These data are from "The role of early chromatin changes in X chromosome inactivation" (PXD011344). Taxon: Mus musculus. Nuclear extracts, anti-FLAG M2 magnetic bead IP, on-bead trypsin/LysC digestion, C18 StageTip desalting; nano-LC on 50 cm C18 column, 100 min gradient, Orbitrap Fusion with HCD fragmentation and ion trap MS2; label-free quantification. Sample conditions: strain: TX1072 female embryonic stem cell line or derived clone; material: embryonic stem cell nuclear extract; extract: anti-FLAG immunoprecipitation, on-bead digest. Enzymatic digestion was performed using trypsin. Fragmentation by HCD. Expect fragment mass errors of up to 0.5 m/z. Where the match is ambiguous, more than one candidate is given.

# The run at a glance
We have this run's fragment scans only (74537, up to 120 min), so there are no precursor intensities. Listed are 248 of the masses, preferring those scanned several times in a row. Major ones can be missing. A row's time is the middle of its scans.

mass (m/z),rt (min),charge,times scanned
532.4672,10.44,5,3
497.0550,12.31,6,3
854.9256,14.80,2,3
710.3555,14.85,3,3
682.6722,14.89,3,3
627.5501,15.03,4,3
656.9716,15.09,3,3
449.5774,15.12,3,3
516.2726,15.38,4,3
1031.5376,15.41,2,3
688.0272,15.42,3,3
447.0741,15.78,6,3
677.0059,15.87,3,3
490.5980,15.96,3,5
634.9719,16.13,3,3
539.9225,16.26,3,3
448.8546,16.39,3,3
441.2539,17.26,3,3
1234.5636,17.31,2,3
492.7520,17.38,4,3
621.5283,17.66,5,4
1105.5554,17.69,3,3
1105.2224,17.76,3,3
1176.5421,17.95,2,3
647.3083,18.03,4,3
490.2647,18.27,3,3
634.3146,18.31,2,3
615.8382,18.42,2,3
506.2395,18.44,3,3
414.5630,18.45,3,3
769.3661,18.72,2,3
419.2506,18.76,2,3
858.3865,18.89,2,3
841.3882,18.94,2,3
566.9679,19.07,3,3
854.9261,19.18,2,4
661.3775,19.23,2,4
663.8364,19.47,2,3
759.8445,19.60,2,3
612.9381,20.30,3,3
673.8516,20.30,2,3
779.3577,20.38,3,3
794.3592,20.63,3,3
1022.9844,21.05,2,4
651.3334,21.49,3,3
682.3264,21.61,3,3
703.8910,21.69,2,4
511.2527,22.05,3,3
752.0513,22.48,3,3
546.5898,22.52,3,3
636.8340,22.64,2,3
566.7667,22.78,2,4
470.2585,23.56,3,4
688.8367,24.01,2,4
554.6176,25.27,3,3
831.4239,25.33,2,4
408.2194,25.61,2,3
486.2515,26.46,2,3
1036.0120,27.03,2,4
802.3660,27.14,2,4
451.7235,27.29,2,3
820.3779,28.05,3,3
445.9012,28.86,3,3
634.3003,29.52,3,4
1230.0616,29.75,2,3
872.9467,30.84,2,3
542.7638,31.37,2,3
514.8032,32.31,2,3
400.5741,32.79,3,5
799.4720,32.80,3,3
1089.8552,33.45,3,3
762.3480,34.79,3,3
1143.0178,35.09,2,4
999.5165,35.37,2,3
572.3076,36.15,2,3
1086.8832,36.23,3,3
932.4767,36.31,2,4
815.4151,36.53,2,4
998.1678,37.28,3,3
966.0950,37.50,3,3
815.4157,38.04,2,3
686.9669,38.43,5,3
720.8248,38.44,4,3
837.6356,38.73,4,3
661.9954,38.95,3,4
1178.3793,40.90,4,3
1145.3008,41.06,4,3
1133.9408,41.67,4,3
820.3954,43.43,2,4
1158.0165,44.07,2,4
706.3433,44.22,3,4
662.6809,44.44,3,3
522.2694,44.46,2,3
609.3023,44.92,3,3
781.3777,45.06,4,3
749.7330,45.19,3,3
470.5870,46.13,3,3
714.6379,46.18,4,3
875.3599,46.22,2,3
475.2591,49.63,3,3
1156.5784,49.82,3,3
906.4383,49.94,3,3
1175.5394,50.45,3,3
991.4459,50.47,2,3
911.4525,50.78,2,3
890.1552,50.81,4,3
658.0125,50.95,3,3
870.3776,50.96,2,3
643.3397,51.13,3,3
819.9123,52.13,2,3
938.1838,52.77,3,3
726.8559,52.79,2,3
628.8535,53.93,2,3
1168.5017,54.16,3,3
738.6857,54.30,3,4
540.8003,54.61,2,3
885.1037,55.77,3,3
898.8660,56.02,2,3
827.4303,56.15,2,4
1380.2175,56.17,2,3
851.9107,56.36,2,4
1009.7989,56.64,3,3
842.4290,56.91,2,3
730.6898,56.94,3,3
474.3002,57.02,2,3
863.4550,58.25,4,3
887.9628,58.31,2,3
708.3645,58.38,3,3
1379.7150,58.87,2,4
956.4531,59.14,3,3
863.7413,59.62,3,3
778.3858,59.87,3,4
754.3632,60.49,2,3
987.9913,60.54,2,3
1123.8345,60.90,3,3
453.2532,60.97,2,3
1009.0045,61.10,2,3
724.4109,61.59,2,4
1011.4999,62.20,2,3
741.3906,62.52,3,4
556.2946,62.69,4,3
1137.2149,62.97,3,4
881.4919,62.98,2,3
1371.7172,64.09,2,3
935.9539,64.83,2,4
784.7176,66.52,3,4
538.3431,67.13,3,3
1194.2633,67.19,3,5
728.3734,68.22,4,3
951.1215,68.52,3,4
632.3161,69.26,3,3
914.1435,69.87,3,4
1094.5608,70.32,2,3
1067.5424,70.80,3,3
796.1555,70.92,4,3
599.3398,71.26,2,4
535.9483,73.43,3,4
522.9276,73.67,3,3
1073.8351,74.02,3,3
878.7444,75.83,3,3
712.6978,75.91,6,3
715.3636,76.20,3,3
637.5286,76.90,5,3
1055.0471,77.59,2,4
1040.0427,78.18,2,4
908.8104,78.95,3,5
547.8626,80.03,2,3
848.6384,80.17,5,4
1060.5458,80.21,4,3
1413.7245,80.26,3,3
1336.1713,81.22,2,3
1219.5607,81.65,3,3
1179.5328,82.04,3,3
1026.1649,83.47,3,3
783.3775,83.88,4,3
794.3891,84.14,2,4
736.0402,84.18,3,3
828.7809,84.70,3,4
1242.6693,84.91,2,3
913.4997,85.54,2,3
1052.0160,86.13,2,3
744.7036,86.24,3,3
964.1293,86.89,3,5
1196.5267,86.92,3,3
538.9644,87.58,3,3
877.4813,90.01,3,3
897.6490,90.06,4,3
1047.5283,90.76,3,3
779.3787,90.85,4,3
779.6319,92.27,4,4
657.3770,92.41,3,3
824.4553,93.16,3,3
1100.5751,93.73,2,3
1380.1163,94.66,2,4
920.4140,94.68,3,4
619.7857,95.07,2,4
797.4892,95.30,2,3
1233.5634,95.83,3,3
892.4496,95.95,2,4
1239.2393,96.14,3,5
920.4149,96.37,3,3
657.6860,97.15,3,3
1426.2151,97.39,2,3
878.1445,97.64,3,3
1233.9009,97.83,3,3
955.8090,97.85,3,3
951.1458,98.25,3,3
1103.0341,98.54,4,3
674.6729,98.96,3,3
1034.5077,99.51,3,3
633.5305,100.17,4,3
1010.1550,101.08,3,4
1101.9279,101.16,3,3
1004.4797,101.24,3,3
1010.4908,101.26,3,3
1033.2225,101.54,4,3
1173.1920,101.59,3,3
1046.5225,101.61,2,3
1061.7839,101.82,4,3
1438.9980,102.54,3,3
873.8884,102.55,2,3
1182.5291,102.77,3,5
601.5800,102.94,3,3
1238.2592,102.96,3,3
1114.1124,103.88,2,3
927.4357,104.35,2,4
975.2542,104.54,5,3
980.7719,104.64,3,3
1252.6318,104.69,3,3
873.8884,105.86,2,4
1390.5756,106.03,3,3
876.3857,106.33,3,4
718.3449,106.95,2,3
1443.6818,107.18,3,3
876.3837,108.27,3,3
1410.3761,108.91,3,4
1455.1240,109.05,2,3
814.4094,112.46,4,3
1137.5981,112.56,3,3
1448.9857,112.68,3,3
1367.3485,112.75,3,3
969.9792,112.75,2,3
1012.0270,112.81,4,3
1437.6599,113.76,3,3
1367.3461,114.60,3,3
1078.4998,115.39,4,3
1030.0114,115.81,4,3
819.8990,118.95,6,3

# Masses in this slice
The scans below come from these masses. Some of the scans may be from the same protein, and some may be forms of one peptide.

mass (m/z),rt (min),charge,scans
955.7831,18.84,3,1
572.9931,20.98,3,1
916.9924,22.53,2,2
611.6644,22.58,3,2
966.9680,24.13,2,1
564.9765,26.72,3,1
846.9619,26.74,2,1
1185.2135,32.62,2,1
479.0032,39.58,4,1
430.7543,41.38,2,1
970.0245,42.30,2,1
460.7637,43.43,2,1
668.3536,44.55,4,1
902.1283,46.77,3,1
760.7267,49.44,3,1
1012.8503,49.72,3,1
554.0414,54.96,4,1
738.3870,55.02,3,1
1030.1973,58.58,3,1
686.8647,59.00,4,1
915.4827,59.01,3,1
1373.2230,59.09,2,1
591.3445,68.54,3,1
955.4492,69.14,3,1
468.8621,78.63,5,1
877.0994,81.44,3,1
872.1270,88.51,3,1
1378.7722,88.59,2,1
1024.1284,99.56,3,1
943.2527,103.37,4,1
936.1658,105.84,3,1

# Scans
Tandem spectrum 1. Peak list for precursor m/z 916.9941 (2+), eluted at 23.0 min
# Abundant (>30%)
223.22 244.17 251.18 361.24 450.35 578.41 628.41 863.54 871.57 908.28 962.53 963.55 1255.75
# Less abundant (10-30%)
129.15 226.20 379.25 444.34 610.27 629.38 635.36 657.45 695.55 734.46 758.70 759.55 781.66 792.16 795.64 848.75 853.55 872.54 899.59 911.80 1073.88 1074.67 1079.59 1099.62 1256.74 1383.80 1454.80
Fragment annotation: 244.17 = y2; 444.34 = y4; 871.57 = y8; 1099.62 = y10; 1255.75 = y12; 628.41 = y12++; 1383.80 = y13; 1454.80 = y14; 792.16 = y15++; 848.75 = y16++; 251.18 = b2; 379.25 = b3; 450.35 = b4; 578.41 = b5; 635.36 = b6; 734.46 = b7; 863.54 = b8; 962.53 = b9; 695.55 = b13++; 795.64 = b15++; 129.15 = y1-H2O; 226.20 = y2-H2O; 853.55 = y8-H2O; 361.24 = b3-H2O; 223.22 = a2; 908.28 = parent-H2O++; 872.54 = y8 isotope; 963.55 = b9 isotope
Possible peptides:
1. HLQAQGVEVPSKDSLPK (99%)
Protein: Eukaryotic translation initiation factor 5B (Eif5b, Q05D44)

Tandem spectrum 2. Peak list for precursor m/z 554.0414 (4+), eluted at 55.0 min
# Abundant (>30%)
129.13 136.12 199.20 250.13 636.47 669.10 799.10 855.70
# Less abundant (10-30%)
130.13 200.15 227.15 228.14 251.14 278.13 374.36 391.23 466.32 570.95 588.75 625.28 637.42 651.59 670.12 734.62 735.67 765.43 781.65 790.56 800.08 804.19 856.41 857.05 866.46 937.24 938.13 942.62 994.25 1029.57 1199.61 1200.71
Fragment annotation: 466.32 = y3; 636.47 = y5; 765.43 = y6; 866.46 = y7; 1029.57 = y8; 1199.61 = y10; 669.10 = y11++; 734.62 = y12++; 799.10 = y13++; 855.70 = y14++; 570.95 = y14+++; 937.24 = y15++; 625.28 = y15+++; 994.25 = y16++; 227.15 = b2; 129.13 = y1-H2O; 199.20 = a2; 136.12 = imm. Y; 1200.71 = y10 isotope
Possible peptides:
1. LINYIEMHGLYTEGIYRK (99%)
Protein: Unconventional myosin-IXa (Myo9a, Q8C170)

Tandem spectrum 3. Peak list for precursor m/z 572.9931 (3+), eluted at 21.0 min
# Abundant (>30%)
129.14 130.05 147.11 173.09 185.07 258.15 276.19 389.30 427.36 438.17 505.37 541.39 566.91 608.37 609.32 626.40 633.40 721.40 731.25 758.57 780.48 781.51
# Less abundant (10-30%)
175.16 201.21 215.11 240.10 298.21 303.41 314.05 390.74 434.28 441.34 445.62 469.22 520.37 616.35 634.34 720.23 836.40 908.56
Fragment annotation: 147.11 = y1; 434.28 = y4; 505.37 = y5; 633.40 = y6; 780.48 = y7; 390.74 = y7++; 908.56 = y8; 731.25 = y14++; 469.22 = b9++; 616.35 = y6-NH3; 240.10 = b2-NH3; 520.37 = b5-H2O; 129.14 = y1-H2O or b2++; 634.34 = y6 isotope; 781.51 = y7 isotope
Possible peptides:
1. KKPPSISAQFQASLSK (90%)
Protein: Unconventional myosin-IXa (Myo9a, Q8C170)

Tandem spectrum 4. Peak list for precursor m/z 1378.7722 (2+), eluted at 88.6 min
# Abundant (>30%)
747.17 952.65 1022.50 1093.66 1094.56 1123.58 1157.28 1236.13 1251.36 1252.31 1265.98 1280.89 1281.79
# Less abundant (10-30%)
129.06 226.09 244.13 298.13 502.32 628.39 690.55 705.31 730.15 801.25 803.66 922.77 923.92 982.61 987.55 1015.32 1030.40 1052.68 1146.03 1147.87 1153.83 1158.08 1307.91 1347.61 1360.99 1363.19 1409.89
Fragment annotation: 502.32 = y5; 730.15 = y7; 987.55 = y10; 1409.89 = y14; 705.31 = y14++; 1015.32 = y19++; 1265.98 = y23++; 1347.61 = b11; 129.06 = y1-H2O
Possible peptides:
1. ILPQYIFNSRDPIVIGVTVEAGQVK (90%)
Protein: Eukaryotic translation initiation factor 5B (Eif5b, Q05D44)

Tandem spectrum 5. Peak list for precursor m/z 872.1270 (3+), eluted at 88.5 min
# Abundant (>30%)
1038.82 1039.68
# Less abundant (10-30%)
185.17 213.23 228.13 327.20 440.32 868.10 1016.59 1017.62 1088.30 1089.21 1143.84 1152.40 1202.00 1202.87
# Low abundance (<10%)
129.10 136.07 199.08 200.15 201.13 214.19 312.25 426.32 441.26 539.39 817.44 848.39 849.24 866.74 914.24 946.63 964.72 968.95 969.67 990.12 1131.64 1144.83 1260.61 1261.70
Fragment annotation: 1016.59 = y9; 1131.64 = y10; 1260.61 = y11; 946.63 = y16++; 990.12 = y17++; 1038.82 = y18++; 1088.30 = y19++; 1152.40 = y20++; 1202.00 = y21++; 213.23 = b2; 312.25 = b3; 440.32 = b4; 539.39 = b5; 185.17 = a2; 441.26 = b4 isotope; 1017.62 = y9 isotope; 1261.70 = y11 isotope
Possible peptides:
1. IVVQVPSTWCLKEDPATMSLLQR (90%)
Protein: Granule associated Rac and RHOG effector 1 (Garre1, Q8C5X1)

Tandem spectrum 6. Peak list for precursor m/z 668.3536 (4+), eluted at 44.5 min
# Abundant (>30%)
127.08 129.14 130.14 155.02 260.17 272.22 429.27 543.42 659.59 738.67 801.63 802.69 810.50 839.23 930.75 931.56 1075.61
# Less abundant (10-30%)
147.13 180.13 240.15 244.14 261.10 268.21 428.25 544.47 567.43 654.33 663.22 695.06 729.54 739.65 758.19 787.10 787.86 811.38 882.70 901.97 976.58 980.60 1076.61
Fragment annotation: 147.13 = y1; 260.17 = y2; 976.58 = y9; 738.67 = y15++; 839.23 = y17++; 930.75 = y19++; 980.60 = y20++; 654.33 = y20+++; 155.02 = b2; 268.21 = b3; 810.50 = b8; 129.14 = y1-H2O; 127.08 = a2; 240.15 = a3; 882.70 = y18++ or b19-H2O++; 811.38 = b8 isotope
Possible peptides:
1. GPLTDVKVPSAESGGGLQ(deam)SSAVKEDLK (65%)
2. GPLTDVKVPSAESGGGLQSSAVKEDLK with an M+1 precursor (25%)
Deamidation and a 13C precursor both add about 1 Da.
Protein: MICOS complex subunit Mic25 (Chchd6, Q91VN4)

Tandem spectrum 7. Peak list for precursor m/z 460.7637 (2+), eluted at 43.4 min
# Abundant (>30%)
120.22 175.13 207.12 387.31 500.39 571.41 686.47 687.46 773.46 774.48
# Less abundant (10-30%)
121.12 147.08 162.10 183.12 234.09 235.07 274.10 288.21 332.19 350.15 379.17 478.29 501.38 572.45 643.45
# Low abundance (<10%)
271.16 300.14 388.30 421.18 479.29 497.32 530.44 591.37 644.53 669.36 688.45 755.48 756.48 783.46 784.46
Fragment annotation: 175.13 = y1; 288.21 = y2; 387.31 = y3; 500.39 = y4; 571.41 = y5; 686.47 = y6; 773.46 = y7; 235.07 = b2; 350.15 = b3; 421.18 = b4; 271.16 = y2-NH3; 669.36 = y6-NH3; 755.48 = y7-H2O; 332.19 = b3-H2O; 207.12 = a2; 388.30 = y3 isotope; 501.38 = y4 isotope; 572.45 = y5 isotope; 687.46 = y6 isotope; 774.48 = y7 isotope
Possible peptides:
1. FSDALVLR (99%)
Protein: Unconventional myosin-IXa (Myo9a, Q8C170)

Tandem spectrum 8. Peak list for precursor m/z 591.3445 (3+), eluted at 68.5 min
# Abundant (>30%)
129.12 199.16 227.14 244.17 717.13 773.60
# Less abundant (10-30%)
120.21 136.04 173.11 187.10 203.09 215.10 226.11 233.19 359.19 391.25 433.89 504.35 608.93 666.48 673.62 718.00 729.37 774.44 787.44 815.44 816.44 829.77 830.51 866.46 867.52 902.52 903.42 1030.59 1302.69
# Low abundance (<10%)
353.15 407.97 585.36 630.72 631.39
Fragment annotation: 244.17 = y2; 391.25 = y3; 504.35 = y4; 815.44 = y7; 902.52 = y8; 1030.59 = y9; 630.72 = y11++; 666.48 = y12++; 717.13 = y13++; 773.60 = y14++; 227.14 = b2; 129.12 = y1-H2O; 226.11 = y2-H2O; 199.16 = a2; 120.21 = imm. F; 903.42 = y8 isotope
Possible peptides:
1. LLLTATEKSPVDLFPK (99%)
Protein: tRNA methyltransferase 10 homolog C (Trmt10c, Q3UFY8)

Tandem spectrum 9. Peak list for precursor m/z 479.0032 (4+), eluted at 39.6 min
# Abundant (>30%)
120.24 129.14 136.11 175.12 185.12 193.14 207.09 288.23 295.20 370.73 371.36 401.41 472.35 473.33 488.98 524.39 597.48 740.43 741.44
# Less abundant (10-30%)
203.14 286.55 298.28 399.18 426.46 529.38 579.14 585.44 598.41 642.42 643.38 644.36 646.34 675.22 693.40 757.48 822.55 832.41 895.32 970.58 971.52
Fragment annotation: 175.12 = y1; 288.23 = y2; 643.38 = y5; 740.43 = y6; 370.73 = y6++; 970.58 = y8; 579.14 = y10++; 757.48 = b7; 472.35 = b9++; 120.24 = imm. F; 741.44 = y6 isotope
Possible peptides:
1. MKELGPTSVTEPAHFLR (90%)
Protein: Enkurin domain-containing protein 1 (Enkd1, Q7TSV9)

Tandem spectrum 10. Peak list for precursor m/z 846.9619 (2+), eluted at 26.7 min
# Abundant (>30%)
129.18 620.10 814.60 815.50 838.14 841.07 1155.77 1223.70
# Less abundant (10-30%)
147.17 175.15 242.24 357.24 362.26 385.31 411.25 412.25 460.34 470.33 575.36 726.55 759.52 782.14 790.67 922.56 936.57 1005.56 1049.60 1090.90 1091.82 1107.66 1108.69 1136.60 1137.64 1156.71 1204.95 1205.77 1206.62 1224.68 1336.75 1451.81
Fragment annotation: 147.17 = y1; 460.34 = y4; 936.57 = y8; 1049.60 = y9; 1136.60 = y10; 1223.70 = y11; 1336.75 = y12; 1451.81 = y13; 726.55 = y13++; 790.67 = y14++; 242.24 = b2; 357.24 = b3; 470.33 = b4; 129.18 = y1-H2O; 1005.56 = a9; 838.14 = parent-H2O++; 1137.64 = y10 isotope; 1224.68 = y11 isotope
Possible peptides:
1. LKDISSLEFAENKAK (99%)
Protein: Unconventional myosin-IXa (Myo9a, Q8C170)

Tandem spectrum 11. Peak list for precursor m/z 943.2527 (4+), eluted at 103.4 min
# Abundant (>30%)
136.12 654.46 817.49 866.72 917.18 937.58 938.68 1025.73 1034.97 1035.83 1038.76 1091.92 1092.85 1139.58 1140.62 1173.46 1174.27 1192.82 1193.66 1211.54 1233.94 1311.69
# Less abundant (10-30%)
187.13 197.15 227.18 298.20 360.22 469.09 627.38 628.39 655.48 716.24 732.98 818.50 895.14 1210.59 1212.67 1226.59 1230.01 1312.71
Fragment annotation: 627.38 = y5; 1025.73 = y9; 1211.54 = y11; 227.18 = b2; 1034.97 = b19++; 1091.92 = b20++; 1173.46 = b21++; 1230.01 = b22++; 136.12 = imm. Y; 1212.67 = y11 isotope
Possible peptides:
1. LLLTATEKSPVDLFPKDSIIYLTADSPN(deam)VMTTFK (25%)
2. LLLTATEKSPVDLFPKDSIIYLTADSPNVMTTFK with an M+1 precursor (10%)
Deamidation and a 13C precursor both add about 1 Da.
Protein: tRNA methyltransferase 10 homolog C (Trmt10c, Q3UFY8), if the peptide is right

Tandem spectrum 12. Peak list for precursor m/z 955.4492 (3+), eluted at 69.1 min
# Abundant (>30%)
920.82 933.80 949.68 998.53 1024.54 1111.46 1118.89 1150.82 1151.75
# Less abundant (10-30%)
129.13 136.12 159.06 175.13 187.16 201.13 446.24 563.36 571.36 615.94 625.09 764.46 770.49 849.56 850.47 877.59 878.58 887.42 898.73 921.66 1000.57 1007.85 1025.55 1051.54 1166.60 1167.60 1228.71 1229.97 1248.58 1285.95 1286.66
Fragment annotation: 175.13 = y1; 764.46 = y6; 1024.54 = y8; 1111.46 = y9; 1248.58 = y10; 1051.54 = b9; 1166.60 = b10; 877.59 = b14++; 920.82 = b15++; 1228.71 = b20++; 187.16 = a2; 949.68 = parent-H2O+++; 136.12 = imm. Y; 159.06 = imm. W; 1025.55 = y8 isotope; 1167.60 = b10 isotope
Possible peptides:
1. TIAFGRYELDTWYHSPYPEEYAR (90%)
Protein: Histone acetyltransferase KAT7 (Kat7, Q5SVQ0)

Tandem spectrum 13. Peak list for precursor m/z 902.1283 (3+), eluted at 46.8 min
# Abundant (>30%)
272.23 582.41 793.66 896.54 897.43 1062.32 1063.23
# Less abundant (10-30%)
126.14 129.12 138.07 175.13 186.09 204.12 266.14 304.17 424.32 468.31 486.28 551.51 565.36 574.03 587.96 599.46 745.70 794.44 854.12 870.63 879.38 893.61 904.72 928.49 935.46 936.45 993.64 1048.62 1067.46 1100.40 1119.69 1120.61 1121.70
Fragment annotation: 175.13 = y1; 935.46 = y8; 468.31 = y8++; 1048.62 = y9; 993.64 = y18++; 1062.32 = y19++; 582.41 = b5; 424.32 = b7++; 587.96 = b10++; 793.66 = b14++; 565.36 = b5-NH3; 129.12 = a1; 1119.69 = y10 or y20++; 896.54 = parent-H2O+++
Possible peptides:
1. RRGPDHQPVMPQADALTLFSSPQR (90%)
Protein: Zinc finger CCCH-type antiviral protein 1 (Zc3hav1, Q3UPF5)

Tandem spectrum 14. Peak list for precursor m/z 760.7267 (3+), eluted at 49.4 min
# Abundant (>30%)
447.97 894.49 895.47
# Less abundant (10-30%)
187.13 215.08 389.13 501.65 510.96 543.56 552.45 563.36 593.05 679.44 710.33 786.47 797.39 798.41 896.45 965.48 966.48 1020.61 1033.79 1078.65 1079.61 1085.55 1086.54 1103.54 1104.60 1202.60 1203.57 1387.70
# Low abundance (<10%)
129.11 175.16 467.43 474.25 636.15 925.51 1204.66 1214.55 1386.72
Fragment annotation: 175.16 = y1; 563.36 = y4; 710.33 = y5; 797.39 = y6; 894.49 = y7; 447.97 = y7++; 965.48 = y8; 1078.65 = y9; 1033.79 = y18++; 215.08 = b2; 1103.54 = b10; 552.45 = b10++; 1202.60 = b11; 1386.72 = b13; 1085.55 = b10-H2O; 593.05 = b11-H2O++; 187.13 = a2; 1086.54 = b10-H2O isotope; 1104.60 = b10 isotope
Possible peptides:
1. TIEQSRTEASVLAPSFYQPR (90%)
Protein: Unconventional myosin-IXa (Myo9a, Q8C170)

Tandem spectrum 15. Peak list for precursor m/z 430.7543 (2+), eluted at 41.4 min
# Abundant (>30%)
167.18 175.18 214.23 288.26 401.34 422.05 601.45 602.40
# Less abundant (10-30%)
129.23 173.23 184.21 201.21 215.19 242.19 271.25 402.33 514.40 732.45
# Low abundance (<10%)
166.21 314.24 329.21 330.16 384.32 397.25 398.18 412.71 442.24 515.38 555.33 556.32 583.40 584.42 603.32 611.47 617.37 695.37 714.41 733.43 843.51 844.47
Fragment annotation: 175.18 = y1; 288.26 = y2; 401.34 = y3; 514.40 = y4; 601.45 = y5; 732.45 = y6; 271.25 = y2-NH3; 384.32 = y3-NH3; 583.40 = y5-H2O; 242.19 = b2-H2O; 329.21 = b3-H2O; 330.16 = b3-NH3; 442.24 = b4-H2O; 555.33 = b5-H2O; 422.05 = parent-H2O++; 402.33 = y3 isotope; 515.38 = y4 isotope; 602.40 = y5 isotope; 733.43 = y6 isotope
Possible peptides:
1. QMSLLLR (99%)
Protein: ATP synthase F(1) complex subunit alpha, mitochondrial (Atp5f1a, Q03265)

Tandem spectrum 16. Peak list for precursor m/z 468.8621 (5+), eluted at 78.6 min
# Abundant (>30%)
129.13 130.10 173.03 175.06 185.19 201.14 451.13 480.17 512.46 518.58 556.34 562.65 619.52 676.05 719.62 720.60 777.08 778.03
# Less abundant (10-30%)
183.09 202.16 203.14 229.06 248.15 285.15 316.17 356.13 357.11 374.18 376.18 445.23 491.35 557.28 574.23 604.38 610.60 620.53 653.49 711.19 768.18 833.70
Fragment annotation: 248.15 = y2; 376.18 = y3; 491.35 = y4; 604.38 = y5; 619.52 = y10++; 676.05 = y11++; 719.62 = y12++; 480.17 = y12+++; 777.08 = y13++; 518.58 = y13+++; 833.70 = y14++; 374.18 = b4; 445.23 = b5; 574.23 = b6; 129.13 = y1-H2O; 285.15 = b3-H2O; 356.13 = b4-H2O; 556.34 = y14+++ or b6-H2O
Possible peptides:
1. NSTAAEVIDSLINRLHLDKTK with an M+2 precursor (99%)
Protein: Unconventional myosin-IXa (Myo9a, Q8C170)

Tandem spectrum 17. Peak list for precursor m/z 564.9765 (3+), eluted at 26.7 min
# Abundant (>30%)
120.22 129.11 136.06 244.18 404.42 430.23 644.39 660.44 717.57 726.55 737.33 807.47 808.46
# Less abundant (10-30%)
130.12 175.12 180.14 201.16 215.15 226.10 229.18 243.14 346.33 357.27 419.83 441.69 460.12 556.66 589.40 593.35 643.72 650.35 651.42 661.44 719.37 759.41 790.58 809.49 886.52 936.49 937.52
The same neutral mass as scan 10, in a different charge state and at about the same time. The peaks in common include that scan's b3, y8, y13++ and y14++.
Fragment annotation: 346.33 = y3; 589.40 = y5; 660.44 = y6; 807.47 = y7; 404.42 = y7++; 936.49 = y8; 726.55 = y13++; 790.58 = y14++; 357.27 = b3; 644.39 = b6; 886.52 = b8; 129.11 = y1-H2O; 201.16 = y2-NH3; 120.22 = imm. F; 661.44 = y6 isotope; 808.46 = y7 isotope; 937.52 = y8 isotope
Possible peptides:
1. LKDISSLEFAENKAK (99%)
Protein: Unconventional myosin-IXa (Myo9a, Q8C170)

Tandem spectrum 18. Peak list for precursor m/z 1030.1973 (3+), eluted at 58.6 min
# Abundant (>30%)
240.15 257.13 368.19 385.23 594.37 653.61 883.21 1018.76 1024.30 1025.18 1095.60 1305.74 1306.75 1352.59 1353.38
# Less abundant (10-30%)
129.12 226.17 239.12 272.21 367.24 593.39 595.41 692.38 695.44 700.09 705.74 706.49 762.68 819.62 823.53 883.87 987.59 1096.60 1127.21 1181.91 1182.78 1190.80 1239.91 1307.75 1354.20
Fragment annotation: 272.21 = y2; 594.37 = y5; 695.44 = y6; 823.53 = y7; 1095.60 = y10; 1305.74 = y12; 653.61 = y12++; 1239.91 = y21++; 1352.59 = y23++; 987.59 = y25+++; 257.13 = b2; 129.12 = b2++; 385.23 = b3; 239.12 = b2-H2O; 240.15 = b2-NH3; 367.24 = b3-H2O; 368.19 = b3-NH3; 593.39 = b5-NH3; 692.38 = b6-NH3; 883.21 = b14-H2O++; 595.41 = y5 isotope; 1096.60 = y10 isotope
Possible peptides:
1. QQQPQVQYYQHLLQPIGSQQTPPQPR with an M+1 precursor (80%)
Protein: Granule associated Rac and RHOG effector 1 (Garre1, Q8C5X1), if the peptide is right

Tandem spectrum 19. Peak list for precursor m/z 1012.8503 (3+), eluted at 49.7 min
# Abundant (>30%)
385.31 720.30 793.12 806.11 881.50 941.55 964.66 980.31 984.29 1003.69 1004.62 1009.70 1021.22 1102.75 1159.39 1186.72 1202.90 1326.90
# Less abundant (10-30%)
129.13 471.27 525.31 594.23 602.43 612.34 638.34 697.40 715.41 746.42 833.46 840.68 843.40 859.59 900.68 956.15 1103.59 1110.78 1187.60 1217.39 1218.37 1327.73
Fragment annotation: 602.43 = y6; 746.42 = y8; 859.59 = y9; 793.12 = y17++; 843.40 = y18++; 900.68 = y19++; 964.66 = y20++; 1021.22 = y21++; 1102.75 = y22++; 1159.39 = y23++; 1202.90 = y24++; 1326.90 = y26++; 980.31 = y28+++; 385.31 = b3; 720.30 = b6; 833.46 = b7; 129.13 = y1-H2O
Possible peptides:
1. VERPC(triox)SLYIQNTPSKGEAGVLGSPSAVTK (40%)
Protein: Unconventional myosin-IXa (Myo9a, Q8C170), if the peptide is right

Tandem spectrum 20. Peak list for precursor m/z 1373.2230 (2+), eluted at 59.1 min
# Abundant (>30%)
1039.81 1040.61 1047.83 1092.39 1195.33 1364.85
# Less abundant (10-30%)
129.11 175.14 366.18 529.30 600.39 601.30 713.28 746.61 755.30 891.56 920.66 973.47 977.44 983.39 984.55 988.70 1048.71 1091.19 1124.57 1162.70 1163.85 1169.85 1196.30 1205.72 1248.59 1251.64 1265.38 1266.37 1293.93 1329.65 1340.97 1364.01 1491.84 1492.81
Fragment annotation: 1092.39 = y10; 1205.72 = y11; 1265.38 = y23++; 1329.65 = y24++; 529.30 = b5; 755.30 = b7; 983.39 = b9; 129.11 = y1-H2O; 1364.01 = parent-H2O++; 984.55 = b9 isotope
Possible peptides:
1. SKPESLILDEGELKISSPNTFTNPK with an M+1 precursor (80%)
Protein: Unconventional myosin-IXa (Myo9a, Q8C170), if the peptide is right

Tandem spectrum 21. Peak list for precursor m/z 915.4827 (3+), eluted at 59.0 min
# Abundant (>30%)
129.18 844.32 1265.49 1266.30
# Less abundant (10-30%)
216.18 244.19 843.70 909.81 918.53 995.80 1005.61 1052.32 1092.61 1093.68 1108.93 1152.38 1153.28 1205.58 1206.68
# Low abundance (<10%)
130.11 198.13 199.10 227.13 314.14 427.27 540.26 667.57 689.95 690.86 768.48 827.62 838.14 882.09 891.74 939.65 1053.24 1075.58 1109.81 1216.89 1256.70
Fragment annotation: 244.19 = y2; 918.53 = y8; 1005.61 = y9; 1092.61 = y10; 1205.58 = y11; 667.57 = y12++; 995.80 = y18++; 1052.32 = y19++; 1108.93 = y20++; 1152.38 = y21++; 768.48 = y21+++; 1216.89 = y22++; 1265.49 = y23++; 216.18 = b2; 129.18 = y1-H2O; 227.13 = y2-NH3; 1075.58 = y10-NH3; 198.13 = b2-H2O; 199.10 = b2-NH3; 838.14 = y23-H2O+++ or y23-NH3+++; 909.81 = parent-H2O+++; 1093.68 = y10 isotope; 1206.68 = y11 isotope
Possible peptides:
1. SKPESLILDEGELKISSPNTFTNPK (99%)
Protein: Unconventional myosin-IXa (Myo9a, Q8C170)

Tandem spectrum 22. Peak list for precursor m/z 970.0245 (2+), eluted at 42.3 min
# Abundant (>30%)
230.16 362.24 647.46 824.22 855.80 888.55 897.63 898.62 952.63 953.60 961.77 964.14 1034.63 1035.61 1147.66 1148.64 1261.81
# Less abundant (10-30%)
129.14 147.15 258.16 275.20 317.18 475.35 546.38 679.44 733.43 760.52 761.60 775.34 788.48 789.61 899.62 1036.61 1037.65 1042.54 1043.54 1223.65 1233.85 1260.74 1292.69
Fragment annotation: 147.15 = y1; 275.20 = y2; 362.24 = y3; 475.35 = y4; 546.38 = y5; 647.46 = y6; 760.52 = y7; 897.63 = y8; 1034.63 = y9; 1147.66 = y10; 1260.74 = y11; 855.80 = y15++; 230.16 = b2; 317.18 = b3; 679.44 = b6; 1042.54 = b9; 1292.69 = b11; 789.61 = b14++; 129.14 = y1-H2O; 258.16 = y2-NH3; 775.34 = b7-NH3; 898.62 = y8 isotope; 1035.61 = y9 isotope; 1148.64 = y10 isotope
Possible peptides:
1. TQSTNFLIHHLTALSQK (99%)
Protein: Unconventional myosin-IXa (Myo9a, Q8C170)

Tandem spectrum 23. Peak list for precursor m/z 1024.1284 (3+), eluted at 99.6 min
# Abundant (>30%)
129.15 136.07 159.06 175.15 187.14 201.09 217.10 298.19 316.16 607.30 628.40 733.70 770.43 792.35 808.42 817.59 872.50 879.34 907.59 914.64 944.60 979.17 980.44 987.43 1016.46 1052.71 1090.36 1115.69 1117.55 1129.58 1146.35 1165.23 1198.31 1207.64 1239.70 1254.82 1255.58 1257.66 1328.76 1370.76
Fragment annotation: 607.30 = y5; 770.43 = y6; 907.59 = y7; 914.64 = y16++; 979.17 = y17++; 1052.71 = y18++; 1254.82 = y21++; 187.14 = b2; 316.16 = b3; 129.15 = y1-H2O; 298.19 = b3-H2O; 136.07 = imm. Y; 159.06 = imm. W
Possible peptides:
1. VSEVFDCWFESGSMPYAQVHYPFESK with an M+1 precursor (85%)
Protein: Isoleucine--tRNA ligase, cytoplasmic (Iars1, Q8BU30)

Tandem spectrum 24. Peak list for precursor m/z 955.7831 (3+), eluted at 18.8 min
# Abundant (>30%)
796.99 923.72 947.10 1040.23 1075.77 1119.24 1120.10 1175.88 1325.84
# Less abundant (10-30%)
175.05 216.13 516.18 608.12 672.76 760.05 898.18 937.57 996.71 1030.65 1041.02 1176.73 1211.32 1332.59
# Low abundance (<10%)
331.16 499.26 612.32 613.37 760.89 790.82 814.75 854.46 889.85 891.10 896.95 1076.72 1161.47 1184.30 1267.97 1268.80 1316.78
Fragment annotation: 1030.65 = y10; 996.71 = y20++; 1040.23 = y21++; 1075.77 = y22++; 1119.24 = y23++; 1175.88 = y24++; 1211.32 = y25++; 1267.97 = y26++; 1325.84 = y27++; 216.13 = b2; 331.16 = b3; 516.18 = b5; 790.82 = b16++; 854.46 = b18++; 947.10 = b20++; 1316.78 = y27-H2O++; 499.26 = b5-NH3; 612.32 = b6-NH3; 1161.47 = b25-H2O++
Possible peptides:
1. SQDNALSASSETSSTLAGKGASSDSEHLK (90%)
Protein: Unconventional myosin-IXa (Myo9a, Q8C170)

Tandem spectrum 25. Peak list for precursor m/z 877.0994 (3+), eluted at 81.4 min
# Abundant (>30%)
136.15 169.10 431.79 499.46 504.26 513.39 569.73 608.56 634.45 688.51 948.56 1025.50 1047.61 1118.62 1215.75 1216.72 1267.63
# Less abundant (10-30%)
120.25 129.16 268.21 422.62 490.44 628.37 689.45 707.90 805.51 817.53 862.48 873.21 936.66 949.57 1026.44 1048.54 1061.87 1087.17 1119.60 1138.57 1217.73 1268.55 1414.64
Fragment annotation: 688.51 = y6; 817.53 = y7; 948.56 = y8; 1047.61 = y9; 1118.62 = y10; 1215.75 = y11; 608.56 = y11++; 862.48 = b7; 431.79 = b7++; 1025.50 = b8; 513.39 = b8++; 1138.57 = b9; 569.73 = b9++; 1267.63 = b10; 634.45 = b10++; 1414.64 = b11; 707.90 = b11++; 129.16 = y1-H2O; 120.25 = imm. F; 136.15 = imm. Y; 689.45 = y6 isotope; 949.57 = y8 isotope; 1026.44 = b8 isotope; 1048.54 = y9 isotope; 1119.60 = y10 isotope; 1216.72 = y11 isotope; 1268.55 = b10 isotope
Possible peptides:
1. HQHEENSYIEFPAVMEPAFIIK (90%)
Protein: Unconventional myosin-IXa (Myo9a, Q8C170)

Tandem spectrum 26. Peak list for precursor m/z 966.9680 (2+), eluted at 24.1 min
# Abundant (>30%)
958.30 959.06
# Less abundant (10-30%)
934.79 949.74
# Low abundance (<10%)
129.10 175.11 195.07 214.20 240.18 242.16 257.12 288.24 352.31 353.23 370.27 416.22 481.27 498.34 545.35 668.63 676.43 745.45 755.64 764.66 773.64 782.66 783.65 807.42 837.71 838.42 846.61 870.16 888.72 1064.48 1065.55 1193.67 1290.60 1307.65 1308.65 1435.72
Fragment annotation: 175.11 = y1; 288.24 = y2; 416.22 = y3; 545.35 = y4; 676.43 = y5; 807.42 = y6; 1064.48 = y8; 1193.67 = y9; 1307.65 = y10; 1435.72 = y11; 846.61 = y13++; 242.16 = b2; 370.27 = b3; 498.34 = b4; 1290.60 = y10-NH3; 837.71 = y13-H2O++; 352.31 = b3-H2O; 353.23 = b3-NH3; 481.27 = b4-NH3; 214.20 = a2; 958.30 = parent-H2O++; 1065.55 = y8 isotope; 1308.65 = y10 isotope
Possible peptides:
1. QLQQQNEKEMMEQIR (99%)
Protein: Unconventional myosin-IXa (Myo9a, Q8C170)

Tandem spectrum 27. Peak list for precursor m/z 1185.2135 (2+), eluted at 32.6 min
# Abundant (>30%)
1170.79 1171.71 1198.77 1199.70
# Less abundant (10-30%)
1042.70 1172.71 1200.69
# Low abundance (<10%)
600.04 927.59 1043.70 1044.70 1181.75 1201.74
Fragment annotation: 1170.79 = y11; 1181.75 = b11-H2O; 1171.71 = y11 isotope
Possible peptides:
1. KLIIYLTILAGTALVTHSSVQK (60%)
Protein: Probable inactive serine protease 37 (Prss37, Q9DAA4), if the peptide is right

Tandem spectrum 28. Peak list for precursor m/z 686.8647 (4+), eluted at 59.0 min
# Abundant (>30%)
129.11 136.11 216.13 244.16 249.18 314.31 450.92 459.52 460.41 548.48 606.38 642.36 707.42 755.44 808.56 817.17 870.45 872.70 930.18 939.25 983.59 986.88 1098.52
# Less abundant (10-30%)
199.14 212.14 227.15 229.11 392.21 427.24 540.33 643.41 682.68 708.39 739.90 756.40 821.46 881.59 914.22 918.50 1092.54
The same neutral mass as scan 21, at another charge and at about the same time. The peaks in common include scan 21's b2, y2, y8 and y10.
Fragment annotation: 244.16 = y2; 606.38 = y5; 707.42 = y6; 821.46 = y7; 918.50 = y8; 1092.54 = y10; 817.17 = y15++; 881.59 = y16++; 939.25 = y17++; 216.13 = b2; 642.36 = b6; 755.44 = b7; 983.59 = b9; 870.45 = b16++; 914.22 = b17++; 129.11 = y1-H2O; 227.15 = y2-NH3; 199.14 = b2-NH3; 682.68 = parent-H2O++++; 643.41 = b6 isotope; 708.39 = y6 isotope; 756.40 = b7 isotope
Possible peptides:
1. SKPESLILDEGELKISSPNTFTNPK (99%)
Protein: Unconventional myosin-IXa (Myo9a, Q8C170)

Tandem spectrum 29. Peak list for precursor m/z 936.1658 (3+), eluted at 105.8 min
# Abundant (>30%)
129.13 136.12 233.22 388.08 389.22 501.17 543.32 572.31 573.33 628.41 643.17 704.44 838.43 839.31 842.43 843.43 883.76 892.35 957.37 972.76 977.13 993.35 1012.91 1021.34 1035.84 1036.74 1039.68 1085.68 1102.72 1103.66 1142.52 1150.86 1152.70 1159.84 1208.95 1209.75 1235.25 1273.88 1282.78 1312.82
Fragment annotation: 1312.82 = y11; 842.43 = y15++; 892.35 = y16++; 957.37 = y17++; 1102.72 = y19++; 1159.84 = y20++; 1152.70 = b20++; 129.13 = y1-H2O; 233.22 = a2; 389.22 = y3 or b3; 1021.34 = y18++ or y8; 1208.95 = y21++ or b21++; 136.12 = imm. Y
Possible peptides:
1. FIQVNYQETGTVLGAYVEKYLLEK with an M+1 precursor (90%)
Protein: Unconventional myosin-IXa (Myo9a, Q8C170)

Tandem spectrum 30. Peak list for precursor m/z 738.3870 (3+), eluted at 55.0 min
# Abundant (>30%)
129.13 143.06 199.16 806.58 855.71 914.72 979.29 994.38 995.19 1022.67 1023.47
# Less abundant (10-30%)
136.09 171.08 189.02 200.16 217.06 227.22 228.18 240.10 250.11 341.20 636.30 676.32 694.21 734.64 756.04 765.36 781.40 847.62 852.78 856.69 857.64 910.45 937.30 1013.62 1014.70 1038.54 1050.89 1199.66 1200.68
The same neutral mass as scan 2, in a different charge state and at about the same time. The peaks in common include scan 2's b2, y5, y6, y10, y12++, y14++, y15++ and y16++.
Fragment annotation: 636.30 = y5; 765.36 = y6; 1199.66 = y10; 734.64 = y12++; 855.71 = y14++; 937.30 = y15++; 994.38 = y16++; 1050.89 = y17++; 227.22 = b2; 341.20 = b3; 171.08 = b3++; 129.13 = y1-H2O; 199.16 = a2; 136.09 = imm. Y
Possible peptides:
1. LINYIEMHGLYTEGIYRK (90%)
Protein: Unconventional myosin-IXa (Myo9a, Q8C170)

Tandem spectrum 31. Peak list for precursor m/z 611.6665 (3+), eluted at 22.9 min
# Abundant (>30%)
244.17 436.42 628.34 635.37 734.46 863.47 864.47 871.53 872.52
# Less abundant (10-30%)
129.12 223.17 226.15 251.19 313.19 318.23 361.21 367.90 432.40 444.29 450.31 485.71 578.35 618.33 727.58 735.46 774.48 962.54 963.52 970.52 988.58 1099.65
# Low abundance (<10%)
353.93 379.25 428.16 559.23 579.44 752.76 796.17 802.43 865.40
The same neutral mass as scan 1, at another charge and at about the same time. Recurring here: scan 1's b7, b8, b9, y2, y4, y8, y10 and y12++.
Fragment annotation: 244.17 = y2; 444.29 = y4; 559.23 = y5; 774.48 = y7; 871.53 = y8; 436.42 = y8++; 970.52 = y9; 1099.65 = y10; 628.34 = y12++; 251.19 = b2; 379.25 = b3; 450.31 = b4; 578.35 = b5; 635.37 = b6; 318.23 = b6++; 734.46 = b7; 367.90 = b7++; 863.47 = b8; 432.40 = b8++; 962.54 = b9; 129.12 = y1-H2O; 361.21 = b3-H2O; 618.33 = b6-NH3; 223.17 = a2; 485.71 = y9++ or y14+++; 735.46 = b7 isotope; 864.47 = b8 isotope; 872.52 = y8 isotope; 963.52 = b9 isotope
Possible peptides:
1. HLQAQGVEVPSKDSLPK (99%)
Protein: Eukaryotic translation initiation factor 5B (Eif5b, Q05D44)

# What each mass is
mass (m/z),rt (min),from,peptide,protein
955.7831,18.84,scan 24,SQDNALSASSETSSTLAGKGASSDSEHLK,Myo9a
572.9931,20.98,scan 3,KKPPSISAQFQASLSK,Myo9a
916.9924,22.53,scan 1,HLQAQGVEVPSKDSLPK,Eif5b
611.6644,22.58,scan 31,HLQAQGVEVPSKDSLPK,Eif5b
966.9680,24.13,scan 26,QLQQQNEKEMMEQIR,Myo9a
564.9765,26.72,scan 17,LKDISSLEFAENKAK,Myo9a
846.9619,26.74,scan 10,LKDISSLEFAENKAK,Myo9a
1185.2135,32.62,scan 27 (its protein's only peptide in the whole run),KLIIYLTILAGTALVTHSSVQK (uncertain),"Prss37, if the peptide is right (rests on one peptide)"
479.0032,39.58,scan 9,MKELGPTSVTEPAHFLR,Enkd1
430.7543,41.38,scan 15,QMSLLLR,Atp5f1a
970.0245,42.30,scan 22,TQSTNFLIHHLTALSQK,Myo9a
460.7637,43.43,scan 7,FSDALVLR,Myo9a
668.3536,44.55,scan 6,GPLTDVKVPSAESGGGLQ(deam)SSAVKEDLK (uncertain),Chchd6
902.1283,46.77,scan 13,RRGPDHQPVMPQADALTLFSSPQR,Zc3hav1
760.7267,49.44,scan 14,TIEQSRTEASVLAPSFYQPR,Myo9a
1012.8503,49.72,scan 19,VERPC(triox)SLYIQNTPSKGEAGVLGSPSAVTK (only a guess),"Myo9a, if the peptide is right"
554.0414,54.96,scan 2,LINYIEMHGLYTEGIYRK,Myo9a
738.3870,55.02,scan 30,LINYIEMHGLYTEGIYRK,Myo9a
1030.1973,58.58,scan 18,QQQPQVQYYQHLLQPIGSQQTPPQPR with an M+1 precursor (uncertain),"Garre1, if the peptide is right"
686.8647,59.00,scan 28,SKPESLILDEGELKISSPNTFTNPK,Myo9a
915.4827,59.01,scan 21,SKPESLILDEGELKISSPNTFTNPK,Myo9a
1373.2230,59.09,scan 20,SKPESLILDEGELKISSPNTFTNPK with an M+1 precursor (uncertain),"Myo9a, if the peptide is right"
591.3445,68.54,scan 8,LLLTATEKSPVDLFPK,Trmt10c
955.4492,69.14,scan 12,TIAFGRYELDTWYHSPYPEEYAR,Kat7
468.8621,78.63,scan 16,NSTAAEVIDSLINRLHLDKTK with an M+2 precursor,Myo9a
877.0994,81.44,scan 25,HQHEENSYIEFPAVMEPAFIIK,Myo9a
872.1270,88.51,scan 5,IVVQVPSTWCLKEDPATMSLLQR,Garre1
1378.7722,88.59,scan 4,ILPQYIFNSRDPIVIGVTVEAGQVK,Eif5b
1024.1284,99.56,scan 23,VSEVFDCWFESGSMPYAQVHYPFESK with an M+1 precursor,Iars1
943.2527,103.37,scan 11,LLLTATEKSPVDLFPKDSIIYLTADSPN(deam)VMTTFK (only a guess),"Trmt10c, if the peptide is right"
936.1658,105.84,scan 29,FIQVNYQETGTVLGAYVEKYLLEK with an M+1 precursor,Myo9a

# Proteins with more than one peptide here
- Scans 1, 4 and 31: 2 peptides of Eukaryotic translation initiation factor 5B (Eif5b, Q05D44). These scans cover residues 424-440 and 1092-1116 of its 1216 residues.
- Scans 2, 3, 7, 10, 14, 16, 17, 21, 22, 24, 25, 26, 28, 29 and 30: 12 peptides of Unconventional myosin-IXa (Myo9a, Q8C170). These scans cover residues 39-59, 246-262, 299-322, 630-651, 886-901, 928-935, 1343-1396, 1510-1524, 1539-1558, 2084-2101 and 2257-2271 of its 2542 residues. Scans 19 and 20 may belong here too.